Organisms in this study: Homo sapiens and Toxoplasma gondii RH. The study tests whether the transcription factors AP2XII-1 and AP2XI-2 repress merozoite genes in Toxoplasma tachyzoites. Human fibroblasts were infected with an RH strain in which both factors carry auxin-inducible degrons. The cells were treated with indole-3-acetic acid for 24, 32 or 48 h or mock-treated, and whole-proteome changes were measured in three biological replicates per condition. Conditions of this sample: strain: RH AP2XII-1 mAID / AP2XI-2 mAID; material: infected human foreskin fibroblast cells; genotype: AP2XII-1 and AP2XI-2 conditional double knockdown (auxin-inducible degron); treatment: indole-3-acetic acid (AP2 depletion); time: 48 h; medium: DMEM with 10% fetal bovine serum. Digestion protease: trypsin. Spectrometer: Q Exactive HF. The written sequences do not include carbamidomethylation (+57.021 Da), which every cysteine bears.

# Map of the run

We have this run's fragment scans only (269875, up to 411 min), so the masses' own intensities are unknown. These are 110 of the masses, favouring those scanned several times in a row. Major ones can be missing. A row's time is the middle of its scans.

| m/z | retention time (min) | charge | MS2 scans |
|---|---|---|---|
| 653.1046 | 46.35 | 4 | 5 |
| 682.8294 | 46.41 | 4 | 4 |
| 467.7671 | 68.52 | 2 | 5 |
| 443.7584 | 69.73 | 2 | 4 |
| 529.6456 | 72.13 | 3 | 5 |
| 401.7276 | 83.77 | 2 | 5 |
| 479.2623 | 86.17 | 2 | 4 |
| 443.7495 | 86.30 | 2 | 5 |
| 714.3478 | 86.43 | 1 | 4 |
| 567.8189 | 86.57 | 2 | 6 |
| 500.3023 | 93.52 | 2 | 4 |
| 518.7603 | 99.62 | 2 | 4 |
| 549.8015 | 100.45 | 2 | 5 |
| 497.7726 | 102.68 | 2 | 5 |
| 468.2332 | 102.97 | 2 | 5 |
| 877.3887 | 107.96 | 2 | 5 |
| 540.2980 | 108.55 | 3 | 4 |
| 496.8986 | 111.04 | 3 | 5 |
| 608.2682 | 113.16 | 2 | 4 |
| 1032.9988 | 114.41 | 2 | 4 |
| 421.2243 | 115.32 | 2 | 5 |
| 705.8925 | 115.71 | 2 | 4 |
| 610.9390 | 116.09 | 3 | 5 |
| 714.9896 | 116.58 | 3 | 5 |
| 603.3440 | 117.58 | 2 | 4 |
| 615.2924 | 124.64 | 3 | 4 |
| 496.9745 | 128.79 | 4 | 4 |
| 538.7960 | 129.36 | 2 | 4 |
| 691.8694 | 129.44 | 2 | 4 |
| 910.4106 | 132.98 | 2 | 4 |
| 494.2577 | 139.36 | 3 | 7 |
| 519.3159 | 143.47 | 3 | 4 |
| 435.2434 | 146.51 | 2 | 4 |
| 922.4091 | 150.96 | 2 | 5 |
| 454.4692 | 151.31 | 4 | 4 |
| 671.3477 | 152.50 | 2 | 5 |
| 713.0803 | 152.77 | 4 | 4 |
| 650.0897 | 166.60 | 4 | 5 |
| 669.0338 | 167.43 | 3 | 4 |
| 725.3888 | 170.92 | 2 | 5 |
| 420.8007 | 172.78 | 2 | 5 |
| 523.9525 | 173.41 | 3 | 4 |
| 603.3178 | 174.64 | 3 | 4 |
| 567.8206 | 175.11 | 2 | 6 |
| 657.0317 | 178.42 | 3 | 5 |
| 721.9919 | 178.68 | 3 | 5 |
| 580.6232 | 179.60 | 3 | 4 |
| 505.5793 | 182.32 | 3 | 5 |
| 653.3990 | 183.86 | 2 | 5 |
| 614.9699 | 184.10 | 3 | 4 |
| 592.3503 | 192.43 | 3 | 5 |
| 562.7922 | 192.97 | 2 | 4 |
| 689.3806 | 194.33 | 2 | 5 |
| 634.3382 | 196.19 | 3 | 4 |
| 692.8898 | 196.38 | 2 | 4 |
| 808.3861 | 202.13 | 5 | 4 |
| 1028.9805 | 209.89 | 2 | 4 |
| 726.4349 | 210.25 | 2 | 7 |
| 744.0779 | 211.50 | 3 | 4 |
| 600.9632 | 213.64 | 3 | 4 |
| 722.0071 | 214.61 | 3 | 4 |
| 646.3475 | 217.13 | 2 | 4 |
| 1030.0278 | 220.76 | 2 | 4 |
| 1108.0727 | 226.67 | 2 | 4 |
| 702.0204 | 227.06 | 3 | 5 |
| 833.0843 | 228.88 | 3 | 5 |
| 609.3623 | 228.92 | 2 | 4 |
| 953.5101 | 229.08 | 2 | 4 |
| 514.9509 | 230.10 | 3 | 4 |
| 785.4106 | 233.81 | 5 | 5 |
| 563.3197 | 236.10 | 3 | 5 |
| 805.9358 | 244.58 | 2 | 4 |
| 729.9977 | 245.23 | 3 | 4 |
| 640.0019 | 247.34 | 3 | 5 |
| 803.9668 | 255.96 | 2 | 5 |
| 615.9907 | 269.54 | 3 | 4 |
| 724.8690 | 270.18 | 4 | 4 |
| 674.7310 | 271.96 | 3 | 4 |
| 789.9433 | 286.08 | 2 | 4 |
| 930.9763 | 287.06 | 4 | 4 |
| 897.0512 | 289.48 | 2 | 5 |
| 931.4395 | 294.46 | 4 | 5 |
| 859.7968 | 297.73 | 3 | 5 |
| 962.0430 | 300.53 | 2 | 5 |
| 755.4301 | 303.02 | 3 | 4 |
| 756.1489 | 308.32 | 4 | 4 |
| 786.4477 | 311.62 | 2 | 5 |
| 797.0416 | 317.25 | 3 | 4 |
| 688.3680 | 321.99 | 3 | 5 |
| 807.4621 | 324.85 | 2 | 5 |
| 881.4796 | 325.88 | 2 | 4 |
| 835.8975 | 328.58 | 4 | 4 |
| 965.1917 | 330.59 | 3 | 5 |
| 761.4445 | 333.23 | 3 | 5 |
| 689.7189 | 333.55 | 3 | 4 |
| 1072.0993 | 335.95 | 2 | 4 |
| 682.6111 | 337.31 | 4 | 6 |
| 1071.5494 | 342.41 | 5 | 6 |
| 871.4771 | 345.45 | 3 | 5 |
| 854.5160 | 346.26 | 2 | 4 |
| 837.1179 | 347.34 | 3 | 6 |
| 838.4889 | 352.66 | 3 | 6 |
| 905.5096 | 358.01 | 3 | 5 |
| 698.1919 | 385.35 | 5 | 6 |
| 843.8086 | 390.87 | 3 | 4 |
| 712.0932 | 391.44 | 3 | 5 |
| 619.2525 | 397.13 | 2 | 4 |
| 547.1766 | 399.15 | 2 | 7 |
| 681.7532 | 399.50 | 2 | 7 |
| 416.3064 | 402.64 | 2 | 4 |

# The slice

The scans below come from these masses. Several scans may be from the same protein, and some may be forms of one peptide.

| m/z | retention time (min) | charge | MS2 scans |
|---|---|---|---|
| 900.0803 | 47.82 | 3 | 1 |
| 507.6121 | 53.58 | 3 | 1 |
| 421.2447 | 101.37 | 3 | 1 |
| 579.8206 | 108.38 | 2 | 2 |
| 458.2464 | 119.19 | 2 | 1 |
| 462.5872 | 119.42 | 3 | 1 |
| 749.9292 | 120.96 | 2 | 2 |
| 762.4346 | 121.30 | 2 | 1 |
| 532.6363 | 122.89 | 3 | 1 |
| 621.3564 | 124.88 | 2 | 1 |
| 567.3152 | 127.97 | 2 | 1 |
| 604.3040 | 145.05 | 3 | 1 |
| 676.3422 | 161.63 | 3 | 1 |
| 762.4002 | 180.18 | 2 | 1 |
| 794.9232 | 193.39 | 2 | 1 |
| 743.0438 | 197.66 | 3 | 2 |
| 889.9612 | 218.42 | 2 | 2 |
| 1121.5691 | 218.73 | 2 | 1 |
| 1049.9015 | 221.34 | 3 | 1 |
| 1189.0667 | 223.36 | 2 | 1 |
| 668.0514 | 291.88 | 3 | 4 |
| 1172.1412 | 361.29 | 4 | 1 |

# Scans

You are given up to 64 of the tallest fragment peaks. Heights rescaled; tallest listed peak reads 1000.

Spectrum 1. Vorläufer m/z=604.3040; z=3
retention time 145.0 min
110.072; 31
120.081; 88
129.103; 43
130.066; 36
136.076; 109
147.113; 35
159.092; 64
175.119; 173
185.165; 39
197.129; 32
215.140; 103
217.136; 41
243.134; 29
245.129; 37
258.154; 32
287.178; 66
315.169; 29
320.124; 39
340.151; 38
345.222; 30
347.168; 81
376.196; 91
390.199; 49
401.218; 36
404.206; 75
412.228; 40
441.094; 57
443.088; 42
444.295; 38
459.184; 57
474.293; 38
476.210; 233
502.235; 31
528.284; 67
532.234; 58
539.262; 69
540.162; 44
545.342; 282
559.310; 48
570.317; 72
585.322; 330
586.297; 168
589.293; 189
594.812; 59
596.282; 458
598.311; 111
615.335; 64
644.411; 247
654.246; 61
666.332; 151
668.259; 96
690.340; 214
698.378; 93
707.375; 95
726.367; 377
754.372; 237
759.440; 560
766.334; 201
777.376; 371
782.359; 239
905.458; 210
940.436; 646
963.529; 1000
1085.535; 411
Fragment annotation: F immonium at 120.081; y1-H2O at 129.103; Y immonium at 136.076; y1 at 147.113; W immonium at 159.092; b2 at 258.154; b4 at 412.228; y4 at 528.284; a5 at 570.317; b5 at 598.311; a6 at 698.378; b6 at 726.367; y6 at 754.372; y13 2+ at 777.376; y9 at 1085.535
Likeliest peptide: TRPGWQPFSPEFAYK [high, 99%]
Protein: ELM2 domain-containing protein (TGVEG_275680, A0A125YID5, Toxoplasma gondii)

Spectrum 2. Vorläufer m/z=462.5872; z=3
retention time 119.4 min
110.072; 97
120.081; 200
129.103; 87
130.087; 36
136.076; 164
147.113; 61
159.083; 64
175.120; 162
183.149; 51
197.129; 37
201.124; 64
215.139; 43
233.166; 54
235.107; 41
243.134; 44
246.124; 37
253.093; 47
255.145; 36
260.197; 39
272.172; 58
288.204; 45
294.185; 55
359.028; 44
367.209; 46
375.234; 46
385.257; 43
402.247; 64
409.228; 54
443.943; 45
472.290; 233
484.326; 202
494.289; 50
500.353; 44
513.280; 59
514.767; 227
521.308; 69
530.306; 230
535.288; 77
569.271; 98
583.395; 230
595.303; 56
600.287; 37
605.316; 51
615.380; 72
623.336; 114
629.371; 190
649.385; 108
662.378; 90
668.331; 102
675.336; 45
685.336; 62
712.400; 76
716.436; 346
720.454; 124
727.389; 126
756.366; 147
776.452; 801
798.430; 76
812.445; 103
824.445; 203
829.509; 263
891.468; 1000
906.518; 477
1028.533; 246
Fragment annotation: H immonium at 110.072; F immonium at 120.081; a2 at 129.103; y1 at 175.120; SL internal at 201.124; HD internal at 253.093; y2 at 288.204; y3 at 402.247; y4-NH3 at 513.280; y8 2+ at 514.767; y4 at 530.306; y5 at 629.371; b7 at 756.366; y6 at 776.452; y7 at 891.468; y8 at 1028.533
Likeliest peptide: VGSLHDFVQNLR via the M+1 peak [high, 99%]
Protein: Suppressor of forked protein SUF (BN1205_025500, A0A0F7UWY9, Toxoplasma gondii)

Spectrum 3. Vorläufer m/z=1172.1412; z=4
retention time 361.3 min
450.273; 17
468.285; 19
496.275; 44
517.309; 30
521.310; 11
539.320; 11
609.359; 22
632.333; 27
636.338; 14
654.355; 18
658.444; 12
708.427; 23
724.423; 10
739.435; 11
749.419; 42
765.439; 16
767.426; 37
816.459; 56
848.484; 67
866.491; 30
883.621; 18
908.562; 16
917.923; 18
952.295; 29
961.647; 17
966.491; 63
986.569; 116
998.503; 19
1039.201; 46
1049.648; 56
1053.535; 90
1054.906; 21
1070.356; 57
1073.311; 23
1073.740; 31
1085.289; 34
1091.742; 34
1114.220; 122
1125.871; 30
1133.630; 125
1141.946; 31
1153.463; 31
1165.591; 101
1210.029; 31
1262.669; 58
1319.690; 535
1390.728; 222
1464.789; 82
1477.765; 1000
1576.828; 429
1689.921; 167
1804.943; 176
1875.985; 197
Fragment annotation: no ion series assigned
Likeliest peptide: unknown
Some peaks fit a peptide that may have been co-isolated: GTPLVADLVSAGEFGLALDTLQR (2+, m/z 1172.14): b5 at 468.285; y4 at 517.309; b6 at 539.320; y5 at 632.333; b8 at 767.426; y7 at 816.459; y9 at 986.569; y10 at 1133.630; y11 at 1262.669; y12 at 1319.690; y13 at 1390.728; y14 at 1477.765; y15 at 1576.828; y16 at 1689.921; y17 at 1804.943; y18 at 1875.985

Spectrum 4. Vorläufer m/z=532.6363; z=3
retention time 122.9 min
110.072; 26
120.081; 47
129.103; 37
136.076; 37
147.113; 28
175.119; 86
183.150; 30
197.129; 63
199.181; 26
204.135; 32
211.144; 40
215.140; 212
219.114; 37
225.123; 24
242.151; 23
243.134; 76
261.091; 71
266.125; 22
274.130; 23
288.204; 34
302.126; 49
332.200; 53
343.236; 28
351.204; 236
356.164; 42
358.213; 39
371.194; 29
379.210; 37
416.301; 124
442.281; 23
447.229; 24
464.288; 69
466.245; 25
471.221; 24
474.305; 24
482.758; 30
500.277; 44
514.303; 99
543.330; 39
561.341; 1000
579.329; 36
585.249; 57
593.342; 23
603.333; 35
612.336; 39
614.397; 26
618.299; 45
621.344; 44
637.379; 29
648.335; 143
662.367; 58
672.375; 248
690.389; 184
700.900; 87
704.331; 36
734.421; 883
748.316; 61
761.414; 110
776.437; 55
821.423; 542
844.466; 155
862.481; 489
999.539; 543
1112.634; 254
Fragment annotation: H immonium at 110.072; Y immonium at 136.076; y1 at 175.119; a2 at 215.140; b2-H2O at 225.123; IQ internal at 242.151; b2 at 243.134; HQ internal at 266.125; y2 at 288.204; EIQ internal at 371.194; QIH internal at 379.210; y4 at 474.305; y8 2+ at 500.277; y10-NH3 2+ at 612.336; b6 at 734.421; b7-H2O at 844.466; b7 at 862.481; y8 at 999.539; y9 at 1112.634
Likeliest peptide: IEIQIHQPYSVLR [high, 99%]
Protein: Putative transmembrane protein (BN1205_046180, B9QFP8, Toxoplasma gondii)
Likely also present: EIMEPLFGK (2+, m/z 532.28): y1 at 147.113; y2 at 204.135; y3 at 351.204; y4 at 464.288; y5 at 561.341; y6 at 690.389; y7 at 821.423

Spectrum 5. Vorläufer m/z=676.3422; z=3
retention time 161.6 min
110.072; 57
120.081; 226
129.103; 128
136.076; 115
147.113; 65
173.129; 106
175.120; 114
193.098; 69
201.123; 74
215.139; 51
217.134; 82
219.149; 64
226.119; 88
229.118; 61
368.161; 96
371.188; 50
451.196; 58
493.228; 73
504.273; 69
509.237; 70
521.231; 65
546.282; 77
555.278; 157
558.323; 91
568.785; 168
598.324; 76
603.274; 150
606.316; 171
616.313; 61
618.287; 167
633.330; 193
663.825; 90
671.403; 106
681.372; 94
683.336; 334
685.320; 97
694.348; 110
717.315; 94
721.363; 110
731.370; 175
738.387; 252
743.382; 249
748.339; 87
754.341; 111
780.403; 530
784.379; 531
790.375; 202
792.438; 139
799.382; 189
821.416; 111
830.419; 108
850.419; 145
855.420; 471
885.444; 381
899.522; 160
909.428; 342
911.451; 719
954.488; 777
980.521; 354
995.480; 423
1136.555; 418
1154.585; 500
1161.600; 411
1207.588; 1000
Fragment annotation: y1-H2O at 129.103; Y immonium at 136.076; y1 at 147.113; y5 at 555.278; y7 at 683.336; b8 at 743.382; y8 at 784.379; y9 at 855.420; y20-NH3 2+ at 911.451; y10 at 954.488; b13-H2O at 1154.585
Likeliest peptide: MGEIAAAVASTAVATGAGYTSK [fairly high, 90%]
Protein: Suppressor of forked protein SUF (BN1205_025500, A0A0F7UWY9, Toxoplasma gondii)

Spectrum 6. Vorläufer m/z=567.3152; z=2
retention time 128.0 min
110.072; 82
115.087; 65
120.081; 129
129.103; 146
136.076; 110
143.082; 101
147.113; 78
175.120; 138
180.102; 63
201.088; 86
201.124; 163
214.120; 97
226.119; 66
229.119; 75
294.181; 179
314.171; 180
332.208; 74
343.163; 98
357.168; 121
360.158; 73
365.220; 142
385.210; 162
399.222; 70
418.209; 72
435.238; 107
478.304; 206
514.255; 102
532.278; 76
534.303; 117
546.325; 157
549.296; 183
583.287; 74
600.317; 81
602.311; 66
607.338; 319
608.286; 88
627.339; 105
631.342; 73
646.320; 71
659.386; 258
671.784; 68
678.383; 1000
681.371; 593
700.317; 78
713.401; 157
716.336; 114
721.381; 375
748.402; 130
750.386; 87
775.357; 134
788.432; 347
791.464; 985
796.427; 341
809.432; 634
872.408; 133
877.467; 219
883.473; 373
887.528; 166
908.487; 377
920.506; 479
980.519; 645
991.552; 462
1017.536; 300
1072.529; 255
Fragment annotation: a2 at 115.087; F immonium at 120.081; y1-H2O at 129.103; b2 at 143.082; y1 at 147.113; b3 at 214.120; y2 at 294.181; AEI internal at 314.171; b4 at 343.163; y3 at 365.220; AAEI internal at 385.210; y4 at 478.304; y5 at 607.338; y6 at 678.383; y7 at 791.464; y8 at 920.506; y9 at 991.552
Likeliest peptide: AAAEIAELAFK [high, 99%]
Protein: Protein phosphatase (TGVEG_254410, V4Z8R9, Toxoplasma gondii)

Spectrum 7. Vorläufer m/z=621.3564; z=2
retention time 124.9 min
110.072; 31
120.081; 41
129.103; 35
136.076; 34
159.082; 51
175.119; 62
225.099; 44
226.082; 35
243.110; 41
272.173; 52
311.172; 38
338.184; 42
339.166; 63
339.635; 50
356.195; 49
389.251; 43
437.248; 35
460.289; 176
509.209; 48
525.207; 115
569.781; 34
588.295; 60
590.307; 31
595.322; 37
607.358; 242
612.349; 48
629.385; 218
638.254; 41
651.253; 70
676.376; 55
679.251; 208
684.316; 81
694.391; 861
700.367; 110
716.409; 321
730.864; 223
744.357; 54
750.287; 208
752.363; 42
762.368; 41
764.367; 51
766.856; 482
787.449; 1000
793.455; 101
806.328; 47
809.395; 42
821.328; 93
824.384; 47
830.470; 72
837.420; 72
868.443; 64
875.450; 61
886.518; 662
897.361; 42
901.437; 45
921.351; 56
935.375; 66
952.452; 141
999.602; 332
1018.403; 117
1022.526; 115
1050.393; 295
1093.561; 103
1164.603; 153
Fragment annotation: F immonium at 120.081; y1 at 175.119; b2-H2O at 225.099; b2-NH3 at 226.082; b2 at 243.110; y2 at 272.173; b3-H2O at 338.184; b3-NH3 at 339.166; b3 at 356.195; b4-H2O at 437.248; b6-H2O at 595.322; prec-H2O 2+ at 612.349; y5 at 629.385; y6 at 716.409; y7 at 787.449; y8 at 886.518; y9 at 999.602
Likeliest peptide: QNLVASPFIPR [high, 99%]
Protein: Putative transmembrane protein (BN1205_046180, B9QFP8, Toxoplasma gondii)

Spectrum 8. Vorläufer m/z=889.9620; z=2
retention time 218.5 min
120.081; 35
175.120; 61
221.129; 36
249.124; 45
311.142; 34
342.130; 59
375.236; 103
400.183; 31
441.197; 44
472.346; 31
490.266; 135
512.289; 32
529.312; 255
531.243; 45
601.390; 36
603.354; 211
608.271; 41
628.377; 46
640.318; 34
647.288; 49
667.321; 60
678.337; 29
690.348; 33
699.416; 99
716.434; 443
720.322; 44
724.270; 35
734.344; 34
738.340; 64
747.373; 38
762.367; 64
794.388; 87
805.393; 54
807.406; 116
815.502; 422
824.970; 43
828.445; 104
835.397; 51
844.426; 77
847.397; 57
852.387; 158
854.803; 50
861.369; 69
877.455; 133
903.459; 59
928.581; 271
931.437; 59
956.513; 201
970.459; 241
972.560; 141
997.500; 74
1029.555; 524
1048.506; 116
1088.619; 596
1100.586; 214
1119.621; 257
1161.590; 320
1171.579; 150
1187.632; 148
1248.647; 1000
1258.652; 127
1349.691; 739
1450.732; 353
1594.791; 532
Fragment annotation: y1 at 175.120; y3 at 375.236; y4 at 490.266; y5 at 603.354; y6-NH3 at 699.416; y6 at 716.434; y7 at 815.502; y8 at 928.581; y9 at 1088.619; y10 at 1248.647; y11 at 1349.691; y12 at 1450.732; y14 at 1594.791
Likeliest peptide: AIGSTTCCLVLLDSLR [high, 99%]
Protein: Protein phosphatase (TGVEG_254410, V4Z8R9, Toxoplasma gondii)

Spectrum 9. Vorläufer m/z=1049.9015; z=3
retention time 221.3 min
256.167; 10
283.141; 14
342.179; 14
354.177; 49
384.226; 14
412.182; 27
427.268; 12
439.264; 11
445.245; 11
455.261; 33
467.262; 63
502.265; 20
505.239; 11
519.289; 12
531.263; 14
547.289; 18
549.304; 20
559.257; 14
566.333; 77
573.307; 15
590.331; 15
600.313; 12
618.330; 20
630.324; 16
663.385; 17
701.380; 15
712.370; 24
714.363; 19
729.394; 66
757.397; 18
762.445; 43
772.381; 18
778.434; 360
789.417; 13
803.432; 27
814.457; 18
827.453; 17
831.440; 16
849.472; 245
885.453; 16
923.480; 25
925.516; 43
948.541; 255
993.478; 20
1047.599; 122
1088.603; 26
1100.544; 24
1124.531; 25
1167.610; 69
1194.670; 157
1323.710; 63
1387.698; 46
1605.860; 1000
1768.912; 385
Fragment annotation: b3 at 256.167; PGQ internal at 283.141; PQQ internal at 354.177; b5 at 384.226; PGQE internal at 412.182; a6 at 427.268; b6 at 455.261; PQQL internal at 467.262; PGQEF internal at 559.257; PQQLV internal at 566.333; a7 at 590.331; b7-H2O at 600.313; b7 at 618.330; PVPQQL internal at 663.385; PQQLVY internal at 729.394; y8 at 778.434; y16 2+ at 803.432; b9 at 814.457; y9 at 849.472; y10 at 948.541; y11 at 1047.599; b12 at 1167.610; y12 at 1194.670; y13 at 1323.710; y16 at 1605.860; y17 at 1768.912
Likeliest peptide: ALAAGAYPVPQQLVYPGQEFVVAPGGAIHAR [fairly high, 90%]
Protein: Suppressor of forked protein SUF (BN1205_025500, A0A0F7UWY9, Toxoplasma gondii)

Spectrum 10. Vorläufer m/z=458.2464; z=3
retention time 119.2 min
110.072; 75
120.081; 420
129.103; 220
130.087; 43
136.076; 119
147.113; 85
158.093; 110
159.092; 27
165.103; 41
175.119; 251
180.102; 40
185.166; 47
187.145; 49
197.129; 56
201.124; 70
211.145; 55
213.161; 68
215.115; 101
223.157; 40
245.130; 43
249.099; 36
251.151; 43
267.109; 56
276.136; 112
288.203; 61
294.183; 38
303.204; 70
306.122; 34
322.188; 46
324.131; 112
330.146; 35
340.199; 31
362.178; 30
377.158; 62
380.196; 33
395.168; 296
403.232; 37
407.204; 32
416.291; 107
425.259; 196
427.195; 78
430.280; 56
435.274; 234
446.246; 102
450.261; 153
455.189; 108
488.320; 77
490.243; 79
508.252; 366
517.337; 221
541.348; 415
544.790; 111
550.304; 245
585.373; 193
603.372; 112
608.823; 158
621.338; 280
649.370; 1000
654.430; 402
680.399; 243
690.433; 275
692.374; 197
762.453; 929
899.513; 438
Fragment annotation: H immonium at 110.072; F immonium at 120.081; a2 at 129.103; y1-NH3 at 158.093; y1 at 175.119; IV-CO internal at 185.166; IV internal at 213.161; HI-CO internal at 223.157; EH-H2O internal at 249.099; HI internal at 251.151; EH internal at 267.109; y2 at 288.203; EHI internal at 380.196; y3 at 435.274; y7 2+ at 450.261; STEH internal at 455.189; y4 at 550.304; y10 2+ at 608.823; y5 at 649.370; y6 at 762.453; y7 at 899.513
Likeliest peptide: GVSTEHIVDFIR [high, 99%]
Protein: CRAL/TRIO domain protein (BN1205_058230, B9QIJ4, Toxoplasma gondii)

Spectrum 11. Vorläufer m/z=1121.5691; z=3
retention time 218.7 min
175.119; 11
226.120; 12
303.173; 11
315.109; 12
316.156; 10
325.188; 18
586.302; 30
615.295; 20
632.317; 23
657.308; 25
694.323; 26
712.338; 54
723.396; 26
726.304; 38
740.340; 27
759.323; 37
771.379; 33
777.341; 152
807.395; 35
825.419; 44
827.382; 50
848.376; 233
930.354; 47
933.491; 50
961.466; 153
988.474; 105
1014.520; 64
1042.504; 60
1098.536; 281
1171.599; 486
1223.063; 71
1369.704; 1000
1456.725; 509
Fragment annotation: y1 at 175.119; PAG internal at 226.120; PNL internal at 325.188; y10 2+ at 586.302; y6-H2O at 759.323; y6 at 777.341; b9-NH3 at 825.419; y7 at 848.376; y8 at 961.466; y21 2+ at 1098.536; y10 at 1171.599; y12 at 1369.704; y13 at 1456.725
Likeliest peptide: GNTQGLLSAPNLPGCSPAGLSPTPLLASEEEQR via the M+1 peak [medium, 75%]; else GN[+0.9840]TQGLLSAPNLPGCSPAGLSPTPLLASEEEQR [very low, 10%]
Protein: Suppressor of forked protein SUF (BN1205_025500, A0A0F7UWY9, Toxoplasma gondii)

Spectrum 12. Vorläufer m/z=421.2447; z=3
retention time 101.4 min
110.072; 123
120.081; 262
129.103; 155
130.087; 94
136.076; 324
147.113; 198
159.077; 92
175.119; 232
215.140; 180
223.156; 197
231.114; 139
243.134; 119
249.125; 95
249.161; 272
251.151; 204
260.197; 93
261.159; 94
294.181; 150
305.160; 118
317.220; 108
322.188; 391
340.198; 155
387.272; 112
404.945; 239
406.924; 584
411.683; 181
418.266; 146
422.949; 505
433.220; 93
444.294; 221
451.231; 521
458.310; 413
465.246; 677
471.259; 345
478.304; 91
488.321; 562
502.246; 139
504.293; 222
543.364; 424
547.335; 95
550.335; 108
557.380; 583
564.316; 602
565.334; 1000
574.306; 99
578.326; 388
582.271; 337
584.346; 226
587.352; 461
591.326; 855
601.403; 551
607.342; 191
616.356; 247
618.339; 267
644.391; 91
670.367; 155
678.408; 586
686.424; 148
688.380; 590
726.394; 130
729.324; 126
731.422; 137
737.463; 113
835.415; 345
Compared with scan 6, the neutral mass is about 128.10 Da heavier. The peaks in common include that scan's y1, y2, y4 and y5. Shifted by that mass: scan 6's b4 to 471.259 (b5 here).
Fragment annotation: F immonium at 120.081; y1-H2O at 129.103; y1-NH3 at 130.087; y1 at 147.113; y2 at 294.181; b5 at 471.259; y4 at 478.304; b6 at 584.346; y5 at 607.342
Likeliest peptide: KAAAEIAELAFK [fairly high, 90%]
Protein: Protein phosphatase (TGVEG_254410, V4Z8R9, Toxoplasma gondii)

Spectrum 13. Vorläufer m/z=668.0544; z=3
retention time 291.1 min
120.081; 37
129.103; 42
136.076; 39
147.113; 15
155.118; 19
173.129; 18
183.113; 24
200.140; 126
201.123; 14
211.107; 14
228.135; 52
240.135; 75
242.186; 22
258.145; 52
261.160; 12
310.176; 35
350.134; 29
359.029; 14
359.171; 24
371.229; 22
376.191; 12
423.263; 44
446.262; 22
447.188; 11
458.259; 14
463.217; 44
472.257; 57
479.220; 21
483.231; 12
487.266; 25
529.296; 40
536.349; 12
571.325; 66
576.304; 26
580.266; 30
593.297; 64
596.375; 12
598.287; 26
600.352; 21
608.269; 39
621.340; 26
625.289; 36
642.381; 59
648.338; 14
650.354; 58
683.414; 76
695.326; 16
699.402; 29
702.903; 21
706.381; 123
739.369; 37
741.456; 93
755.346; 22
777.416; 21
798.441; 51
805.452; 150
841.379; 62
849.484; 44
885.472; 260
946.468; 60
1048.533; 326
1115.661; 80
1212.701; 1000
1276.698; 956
Fragment annotation: F immonium at 120.081; y1-H2O at 129.103; y1 at 147.113; a2 at 200.140; b2-NH3 at 211.107; b2 at 228.135; LGS-H2O internal at 240.135; y2-H2O at 242.186; LGS internal at 258.145; PGGF internal at 359.171; LGSL internal at 371.229; y4 at 446.262; PGGFL internal at 472.257; y5-CH4SO at 529.296; PGGFLV internal at 571.325; y5 at 593.297; y6-CH4SO at 642.381; y13 2+ at 702.903; y6 at 706.381; y7-CH4SO at 741.456; y7 at 805.452; y12-CH4SO at 1212.701; y12 at 1276.698
Likeliest peptide: NLGSLLKPGGFLVIM[+15.9949]DALK [fairly high, 90%]
Protein: Nicotinamide N-methyltransferase (NNMT, P40261, Homo sapiens)

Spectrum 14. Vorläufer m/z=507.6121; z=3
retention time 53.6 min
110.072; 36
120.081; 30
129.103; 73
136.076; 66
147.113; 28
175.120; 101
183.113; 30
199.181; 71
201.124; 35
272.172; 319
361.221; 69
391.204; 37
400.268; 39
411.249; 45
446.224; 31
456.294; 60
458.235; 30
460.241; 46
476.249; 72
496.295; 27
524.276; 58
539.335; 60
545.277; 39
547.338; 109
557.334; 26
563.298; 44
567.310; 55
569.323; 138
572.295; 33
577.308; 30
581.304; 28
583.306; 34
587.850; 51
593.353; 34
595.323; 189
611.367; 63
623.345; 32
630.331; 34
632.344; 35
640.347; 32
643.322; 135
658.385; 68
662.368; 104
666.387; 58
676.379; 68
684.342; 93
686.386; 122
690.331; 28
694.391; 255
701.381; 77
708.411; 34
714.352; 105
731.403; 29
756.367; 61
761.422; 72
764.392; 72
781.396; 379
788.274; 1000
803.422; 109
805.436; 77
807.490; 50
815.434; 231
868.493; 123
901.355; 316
Fragment annotation: H immonium at 110.072; y1 at 175.120; y2 at 272.172; y4 at 458.235; b5 at 524.276; b6-H2O at 577.308; b6 at 595.323; y6 at 643.322; b7-H2O at 676.379; b7 at 694.391; y14-H2O 2+ at 701.381; y7 at 714.352
Likeliest peptide: TLTHAAVLAGQADPR [high, 99%]
Protein: tRNA-intron lyase (BN1205_018660, A0A0F7V555, Toxoplasma gondii)

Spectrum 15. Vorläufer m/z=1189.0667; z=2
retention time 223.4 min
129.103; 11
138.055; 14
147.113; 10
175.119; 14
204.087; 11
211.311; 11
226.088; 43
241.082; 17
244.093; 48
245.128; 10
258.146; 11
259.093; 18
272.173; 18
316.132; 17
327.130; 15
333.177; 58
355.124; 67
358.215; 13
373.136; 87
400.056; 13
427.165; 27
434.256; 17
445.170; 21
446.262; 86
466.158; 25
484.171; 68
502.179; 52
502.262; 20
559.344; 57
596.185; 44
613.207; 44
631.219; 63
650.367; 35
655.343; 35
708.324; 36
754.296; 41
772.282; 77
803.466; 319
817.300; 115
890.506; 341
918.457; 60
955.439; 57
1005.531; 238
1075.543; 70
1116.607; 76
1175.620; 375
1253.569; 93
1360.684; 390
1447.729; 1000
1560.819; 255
Fragment annotation: y1-H2O at 129.103; y1 at 147.113; b2-H2O at 241.082; EN internal at 244.093; PF internal at 245.128; y2-H2O at 258.146; b2 at 259.093; EW internal at 316.132; y3 at 333.177; b3-H2O at 355.124; PFI internal at 358.215; b3 at 373.136; EEW internal at 445.170; y4 at 446.262; b4-H2O at 484.171; b4 at 502.179; y5 at 559.344; b5-H2O at 613.207; b5 at 631.219; y7 at 803.466; b6 at 817.300; y8 at 890.506; y9 at 1005.531; y11 at 1175.620; y14 at 1447.729; y15 at 1560.819
Likeliest peptide: EENEEWISGQGLDSPFILGEK [high, 99%]
Protein: Putative transmembrane protein (BN1205_046180, B9QFP8, Toxoplasma gondii)

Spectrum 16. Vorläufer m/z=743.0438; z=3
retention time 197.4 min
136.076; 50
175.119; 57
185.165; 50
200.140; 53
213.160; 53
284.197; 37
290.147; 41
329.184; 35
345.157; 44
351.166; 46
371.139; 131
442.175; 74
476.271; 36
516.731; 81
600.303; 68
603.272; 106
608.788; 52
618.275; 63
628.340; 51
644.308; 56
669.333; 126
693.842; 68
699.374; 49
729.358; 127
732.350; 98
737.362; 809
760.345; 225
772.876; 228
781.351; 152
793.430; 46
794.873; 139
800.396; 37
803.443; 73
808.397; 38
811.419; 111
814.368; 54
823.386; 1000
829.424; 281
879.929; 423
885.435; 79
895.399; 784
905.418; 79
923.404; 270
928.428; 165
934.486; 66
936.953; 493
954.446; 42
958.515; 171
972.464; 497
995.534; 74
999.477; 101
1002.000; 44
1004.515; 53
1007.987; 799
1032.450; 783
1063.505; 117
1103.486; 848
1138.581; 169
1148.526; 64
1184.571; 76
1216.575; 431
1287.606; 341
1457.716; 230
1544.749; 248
Fragment annotation: Y immonium at 136.076; y1 at 175.119; a2 at 185.165; b2 at 213.160; b3 at 284.197; y2 at 290.147; y5 at 603.272; y11 2+ at 693.842; y12 2+ at 737.362; y13 2+ at 794.873; y14 2+ at 823.386; y15 2+ at 879.929; y7-NH3 at 905.418; y16-NH3 2+ at 928.428; y16 2+ at 936.953; y17 2+ at 972.464; y18-NH3 2+ at 999.477; y18 2+ at 1007.987
Likeliest peptide: VLAANLGDSGFFLYRPSEDR [high, 99%]
Protein: Protein phosphatase (TGVEG_254410, V4Z8R9, Toxoplasma gondii)
Likely also present: QVCAILSGLALAHNYEEGQR (3+, m/z 743.71): y6 at 781.351; b8 at 829.424; y7 at 895.399; y8 at 1032.450; y9 at 1103.486; y10 at 1216.575; y11 at 1287.606; y13 at 1457.716; y14 at 1544.749

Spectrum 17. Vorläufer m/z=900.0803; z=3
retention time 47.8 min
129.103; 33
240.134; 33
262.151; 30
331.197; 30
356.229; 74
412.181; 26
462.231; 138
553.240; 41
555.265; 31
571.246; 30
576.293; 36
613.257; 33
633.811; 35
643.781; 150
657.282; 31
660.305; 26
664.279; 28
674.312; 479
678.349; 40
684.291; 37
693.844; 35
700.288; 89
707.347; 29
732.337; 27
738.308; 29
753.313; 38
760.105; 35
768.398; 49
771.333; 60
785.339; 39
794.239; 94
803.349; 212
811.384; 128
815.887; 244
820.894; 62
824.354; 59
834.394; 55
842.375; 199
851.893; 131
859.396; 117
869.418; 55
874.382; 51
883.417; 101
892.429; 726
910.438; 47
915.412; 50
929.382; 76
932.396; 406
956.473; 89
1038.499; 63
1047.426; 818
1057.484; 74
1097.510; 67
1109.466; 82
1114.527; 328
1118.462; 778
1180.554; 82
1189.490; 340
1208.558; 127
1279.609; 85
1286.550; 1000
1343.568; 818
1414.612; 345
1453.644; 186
Fragment annotation: b2-NH3 at 240.134; y2 at 262.151; b3 at 356.229; y4 at 462.231; b13-NH3 2+ at 555.265; b15-H2O 2+ at 633.811; y12 2+ at 643.781; y6-NH3 at 657.282; y6 at 674.312; y7-H2O at 785.339; y7 at 803.349; y8 at 932.396; y9 at 1047.426; y10 at 1118.462; b14-NH3 at 1180.554; y11 at 1189.490; y12 at 1286.550; y13 at 1343.568; y14 at 1414.612
Likeliest peptide: QKVPGGSGSGAEAASAGPAADEEPDAESR [fairly high, 90%]
Protein: Suppressor of forked protein SUF (BN1205_025500, A0A0F7UWY9, Toxoplasma gondii)

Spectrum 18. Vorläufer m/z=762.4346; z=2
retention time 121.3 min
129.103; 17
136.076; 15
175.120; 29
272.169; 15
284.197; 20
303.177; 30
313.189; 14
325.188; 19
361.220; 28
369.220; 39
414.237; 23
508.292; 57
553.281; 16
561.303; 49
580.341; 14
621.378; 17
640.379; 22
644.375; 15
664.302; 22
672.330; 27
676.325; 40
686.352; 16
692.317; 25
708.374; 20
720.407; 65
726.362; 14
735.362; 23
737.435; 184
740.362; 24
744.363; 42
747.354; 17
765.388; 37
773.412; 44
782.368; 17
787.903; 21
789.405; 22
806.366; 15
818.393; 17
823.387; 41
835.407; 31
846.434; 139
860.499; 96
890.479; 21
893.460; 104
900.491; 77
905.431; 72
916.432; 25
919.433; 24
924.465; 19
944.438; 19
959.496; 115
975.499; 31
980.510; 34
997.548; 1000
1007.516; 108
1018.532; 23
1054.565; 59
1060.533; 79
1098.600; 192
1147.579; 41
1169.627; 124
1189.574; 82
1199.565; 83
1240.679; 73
Fragment annotation: Y immonium at 136.076; y1 at 175.120; b3 at 284.197; y7 2+ at 369.220; y6 at 640.379; y7-NH3 at 720.407; y7 at 737.435; y8 at 900.491; y9-NH3 at 980.510; y9 at 997.548; y10 at 1098.600; y11 at 1169.627; y12 at 1240.679
Likeliest peptide: GLIAATPYPPPISAR [high, 99%]
Protein: ELM2 domain-containing protein (TGVEG_275680, A0A125YID5, Toxoplasma gondii)
Likely also present: SSTTSTWELLDQR (2+, m/z 762.37): y2 at 303.177; y5 at 644.375; y6 at 773.412; y7 at 959.496; y9 at 1147.579

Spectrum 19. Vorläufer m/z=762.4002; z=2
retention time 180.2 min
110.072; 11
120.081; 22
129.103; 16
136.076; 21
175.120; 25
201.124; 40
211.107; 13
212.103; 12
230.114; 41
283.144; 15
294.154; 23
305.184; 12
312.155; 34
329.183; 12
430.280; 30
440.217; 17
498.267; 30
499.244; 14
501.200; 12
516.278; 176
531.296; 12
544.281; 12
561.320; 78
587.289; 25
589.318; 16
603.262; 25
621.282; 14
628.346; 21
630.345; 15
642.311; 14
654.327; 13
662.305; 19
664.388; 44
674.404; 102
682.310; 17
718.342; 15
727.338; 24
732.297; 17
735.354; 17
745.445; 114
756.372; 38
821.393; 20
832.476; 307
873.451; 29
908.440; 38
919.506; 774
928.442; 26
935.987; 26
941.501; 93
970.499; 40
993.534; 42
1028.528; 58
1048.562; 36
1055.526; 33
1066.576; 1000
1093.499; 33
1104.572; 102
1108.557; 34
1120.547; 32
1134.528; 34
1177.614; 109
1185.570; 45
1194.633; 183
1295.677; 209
Fragment annotation: F immonium at 120.081; y1 at 175.120; a2 at 201.124; b2-H2O at 211.107; TQ-H2O internal at 212.103; TQ internal at 230.114; b3-H2O at 312.155; VTQ internal at 329.183; y4 at 430.280; b4-H2O at 440.217; y5 at 561.320; b5-H2O at 587.289; y6 at 674.404; y7 at 745.445; y8 at 832.476; y9 at 919.506; y10-H2O at 1048.562; y10 at 1066.576; b11-NH3 at 1134.528; y11-NH3 at 1177.614; y11 at 1194.633; y12 at 1295.677
Likeliest peptide: EVTQFSSALMGVVR [high, 99%]
Protein: Signal recognition particle 14 kDa protein (BN1205_078110, B6KAS8, Toxoplasma gondii)

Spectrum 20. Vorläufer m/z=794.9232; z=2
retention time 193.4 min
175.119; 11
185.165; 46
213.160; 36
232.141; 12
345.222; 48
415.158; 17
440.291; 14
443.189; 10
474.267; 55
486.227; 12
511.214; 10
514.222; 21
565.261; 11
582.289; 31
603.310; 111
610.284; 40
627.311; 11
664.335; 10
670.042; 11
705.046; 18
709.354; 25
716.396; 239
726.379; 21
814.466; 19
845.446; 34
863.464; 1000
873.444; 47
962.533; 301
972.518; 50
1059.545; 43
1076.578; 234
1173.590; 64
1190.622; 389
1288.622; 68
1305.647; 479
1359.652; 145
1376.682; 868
Fragment annotation: y1 at 175.119; a2 at 185.165; b2 at 213.160; y2 at 232.141; y3 at 345.222; ADNN internal at 415.158; DNNV internal at 443.189; y4 at 474.267; y5 at 603.310; b6-NH3 at 610.284; b6 at 627.311; b7-NH3 at 709.354; y6 at 716.396; b7 at 726.379; y7-H2O at 845.446; y7 at 863.464; b8 at 873.444; y8 at 962.533; y9-NH3 at 1059.545; y9 at 1076.578; y10-NH3 at 1173.590; y10 at 1190.622; y11-NH3 at 1288.622; y11 at 1305.647; y12-NH3 at 1359.652; y12 at 1376.682
Likeliest peptide: VLADNNVFLEELGR [high, 99%]
Protein: Signal recognition particle 14 kDa protein (BN1205_078110, B6KAS8, Toxoplasma gondii)

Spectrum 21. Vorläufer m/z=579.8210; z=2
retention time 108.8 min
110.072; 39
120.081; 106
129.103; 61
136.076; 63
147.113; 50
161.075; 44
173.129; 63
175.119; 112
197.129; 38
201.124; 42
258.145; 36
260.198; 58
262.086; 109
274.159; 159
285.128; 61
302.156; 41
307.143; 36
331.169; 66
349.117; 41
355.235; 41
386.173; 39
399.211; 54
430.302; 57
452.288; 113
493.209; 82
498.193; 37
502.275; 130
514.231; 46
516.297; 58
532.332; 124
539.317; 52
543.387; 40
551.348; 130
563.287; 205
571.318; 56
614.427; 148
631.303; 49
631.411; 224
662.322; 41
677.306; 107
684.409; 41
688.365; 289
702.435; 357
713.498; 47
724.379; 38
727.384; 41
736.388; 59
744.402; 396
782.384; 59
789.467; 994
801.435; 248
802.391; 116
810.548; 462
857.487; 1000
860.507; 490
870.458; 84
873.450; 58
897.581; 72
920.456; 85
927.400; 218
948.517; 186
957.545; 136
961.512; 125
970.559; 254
Fragment annotation: y1 at 175.119; SAV internal at 258.145; AVM internal at 302.156; y4 at 532.332; y6 at 702.435; y7 at 789.467; y8 at 860.507
Likeliest peptide: SGGPASAVMLIR [high, 99%]
Protein: Suppressor of forked protein SUF (BN1205_025500, A0A0F7UWY9, Toxoplasma gondii)

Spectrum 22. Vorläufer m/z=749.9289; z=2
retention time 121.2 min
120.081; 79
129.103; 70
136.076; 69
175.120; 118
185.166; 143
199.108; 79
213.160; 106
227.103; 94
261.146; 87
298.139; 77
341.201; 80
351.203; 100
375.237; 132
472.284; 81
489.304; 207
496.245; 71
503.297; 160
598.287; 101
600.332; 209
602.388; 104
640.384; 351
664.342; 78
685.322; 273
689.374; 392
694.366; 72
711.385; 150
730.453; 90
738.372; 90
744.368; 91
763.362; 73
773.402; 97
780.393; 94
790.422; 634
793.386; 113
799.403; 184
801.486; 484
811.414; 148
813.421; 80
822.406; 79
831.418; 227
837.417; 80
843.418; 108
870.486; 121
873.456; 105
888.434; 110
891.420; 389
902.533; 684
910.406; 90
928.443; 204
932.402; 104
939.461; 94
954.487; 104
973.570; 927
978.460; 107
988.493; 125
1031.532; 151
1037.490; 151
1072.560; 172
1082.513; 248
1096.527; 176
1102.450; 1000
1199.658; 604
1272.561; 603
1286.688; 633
Fragment annotation: y1-H2O at 129.103; a2 at 185.166; b2 at 213.160; PEA internal at 298.139; y4 at 489.304; PEATAQ internal at 598.287; y11 2+ at 600.332; y5 at 602.388; y6 at 730.453; y7 at 801.486; y8 at 902.533; y9 at 973.570; y11 at 1199.658; y12 at 1286.688
Likeliest peptide: LVSPEATAQLLQTK [high, 99%]
Protein: Putative transmembrane protein (BN1205_046180, B9QFP8, Toxoplasma gondii)

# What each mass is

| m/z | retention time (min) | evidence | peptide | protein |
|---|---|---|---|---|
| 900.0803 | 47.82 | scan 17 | QKVPGGSGSGAEAASAGPAADEEPDAESR | Suppressor of forked protein SUF (A0A0F7UWY9) |
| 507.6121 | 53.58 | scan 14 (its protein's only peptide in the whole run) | TLTHAAVLAGQADPR | tRNA-intron lyase (A0A0F7V555) (rests on one peptide) |
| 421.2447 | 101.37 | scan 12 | KAAAEIAELAFK | Protein phosphatase (V4Z8R9) |
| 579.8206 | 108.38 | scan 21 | SGGPASAVMLIR | Suppressor of forked protein SUF (A0A0F7UWY9) |
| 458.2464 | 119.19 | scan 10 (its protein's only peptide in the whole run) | GVSTEHIVDFIR | CRAL/TRIO domain protein (B9QIJ4) (rests on one peptide) |
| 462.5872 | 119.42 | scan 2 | VGSLHDFVQNLR via the M+1 peak | Suppressor of forked protein SUF (A0A0F7UWY9) |
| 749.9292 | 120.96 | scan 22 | LVSPEATAQLLQTK | Putative transmembrane protein (B9QFP8) |
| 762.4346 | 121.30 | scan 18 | GLIAATPYPPPISAR | ELM2 domain-containing protein (A0A125YID5) |
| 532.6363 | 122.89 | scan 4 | IEIQIHQPYSVLR | Putative transmembrane protein (B9QFP8) |
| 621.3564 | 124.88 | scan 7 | QNLVASPFIPR | Putative transmembrane protein (B9QFP8) |
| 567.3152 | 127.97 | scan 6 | AAAEIAELAFK | Protein phosphatase (V4Z8R9) |
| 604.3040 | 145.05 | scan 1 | TRPGWQPFSPEFAYK | ELM2 domain-containing protein (A0A125YID5) |
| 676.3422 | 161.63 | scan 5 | MGEIAAAVASTAVATGAGYTSK | Suppressor of forked protein SUF (A0A0F7UWY9) |
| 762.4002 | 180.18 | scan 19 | EVTQFSSALMGVVR | Signal recognition particle 14 kDa protein (B6KAS8) |
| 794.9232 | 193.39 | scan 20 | VLADNNVFLEELGR | Signal recognition particle 14 kDa protein (B6KAS8) |
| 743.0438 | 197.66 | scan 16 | VLAANLGDSGFFLYRPSEDR | Protein phosphatase (V4Z8R9) |
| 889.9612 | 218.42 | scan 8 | AIGSTTCCLVLLDSLR | Protein phosphatase (V4Z8R9) |
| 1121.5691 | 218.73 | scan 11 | GNTQGLLSAPNLPGCSPAGLSPTPLLASEEEQR via the M+1 peak (uncertain) | Suppressor of forked protein SUF (A0A0F7UWY9) |
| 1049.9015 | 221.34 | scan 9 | ALAAGAYPVPQQLVYPGQEFVVAPGGAIHAR | Suppressor of forked protein SUF (A0A0F7UWY9) |
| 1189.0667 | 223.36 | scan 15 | EENEEWISGQGLDSPFILGEK | Putative transmembrane protein (B9QFP8) |
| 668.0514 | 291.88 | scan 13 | NLGSLLKPGGFLVIM[+15.9949]DALK | NNMT |
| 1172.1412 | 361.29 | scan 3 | unknown | - |

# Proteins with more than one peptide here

- Scans 1 and 18: 2 peptides of ELM2 domain-containing protein (TGVEG_275680, A0A125YID5, Toxoplasma gondii). These scans cover residues 572-586 and 631-645 of its 662 residues.
- Scans 2, 5, 9, 11, 17 and 21: 6 peptides of Suppressor of forked protein SUF (BN1205_025500, A0A0F7UWY9, Toxoplasma gondii). These scans cover residues 209-220, 255-287, 528-539, 868-889, 1004-1032 and 1155-1185 of its 1295 residues.
- Scans 4, 7, 15 and 22: 4 peptides of Putative transmembrane protein (BN1205_046180, B9QFP8, Toxoplasma gondii). These scans cover residues 198-210, 258-278, 280-293 and 727-737 of its 739 residues.
- Scans 6, 8, 12 and 16: 4 peptides of Protein phosphatase (TGVEG_254410, V4Z8R9, Toxoplasma gondii). These scans cover residues 455-470, 473-492 and 562-573 of its 627 residues.
- Scans 19 and 20: 2 peptides of Signal recognition particle 14 kDa protein (BN1205_078110, B6KAS8, Toxoplasma gondii). These scans cover residues 2-15 and 81-94 of its 172 residues.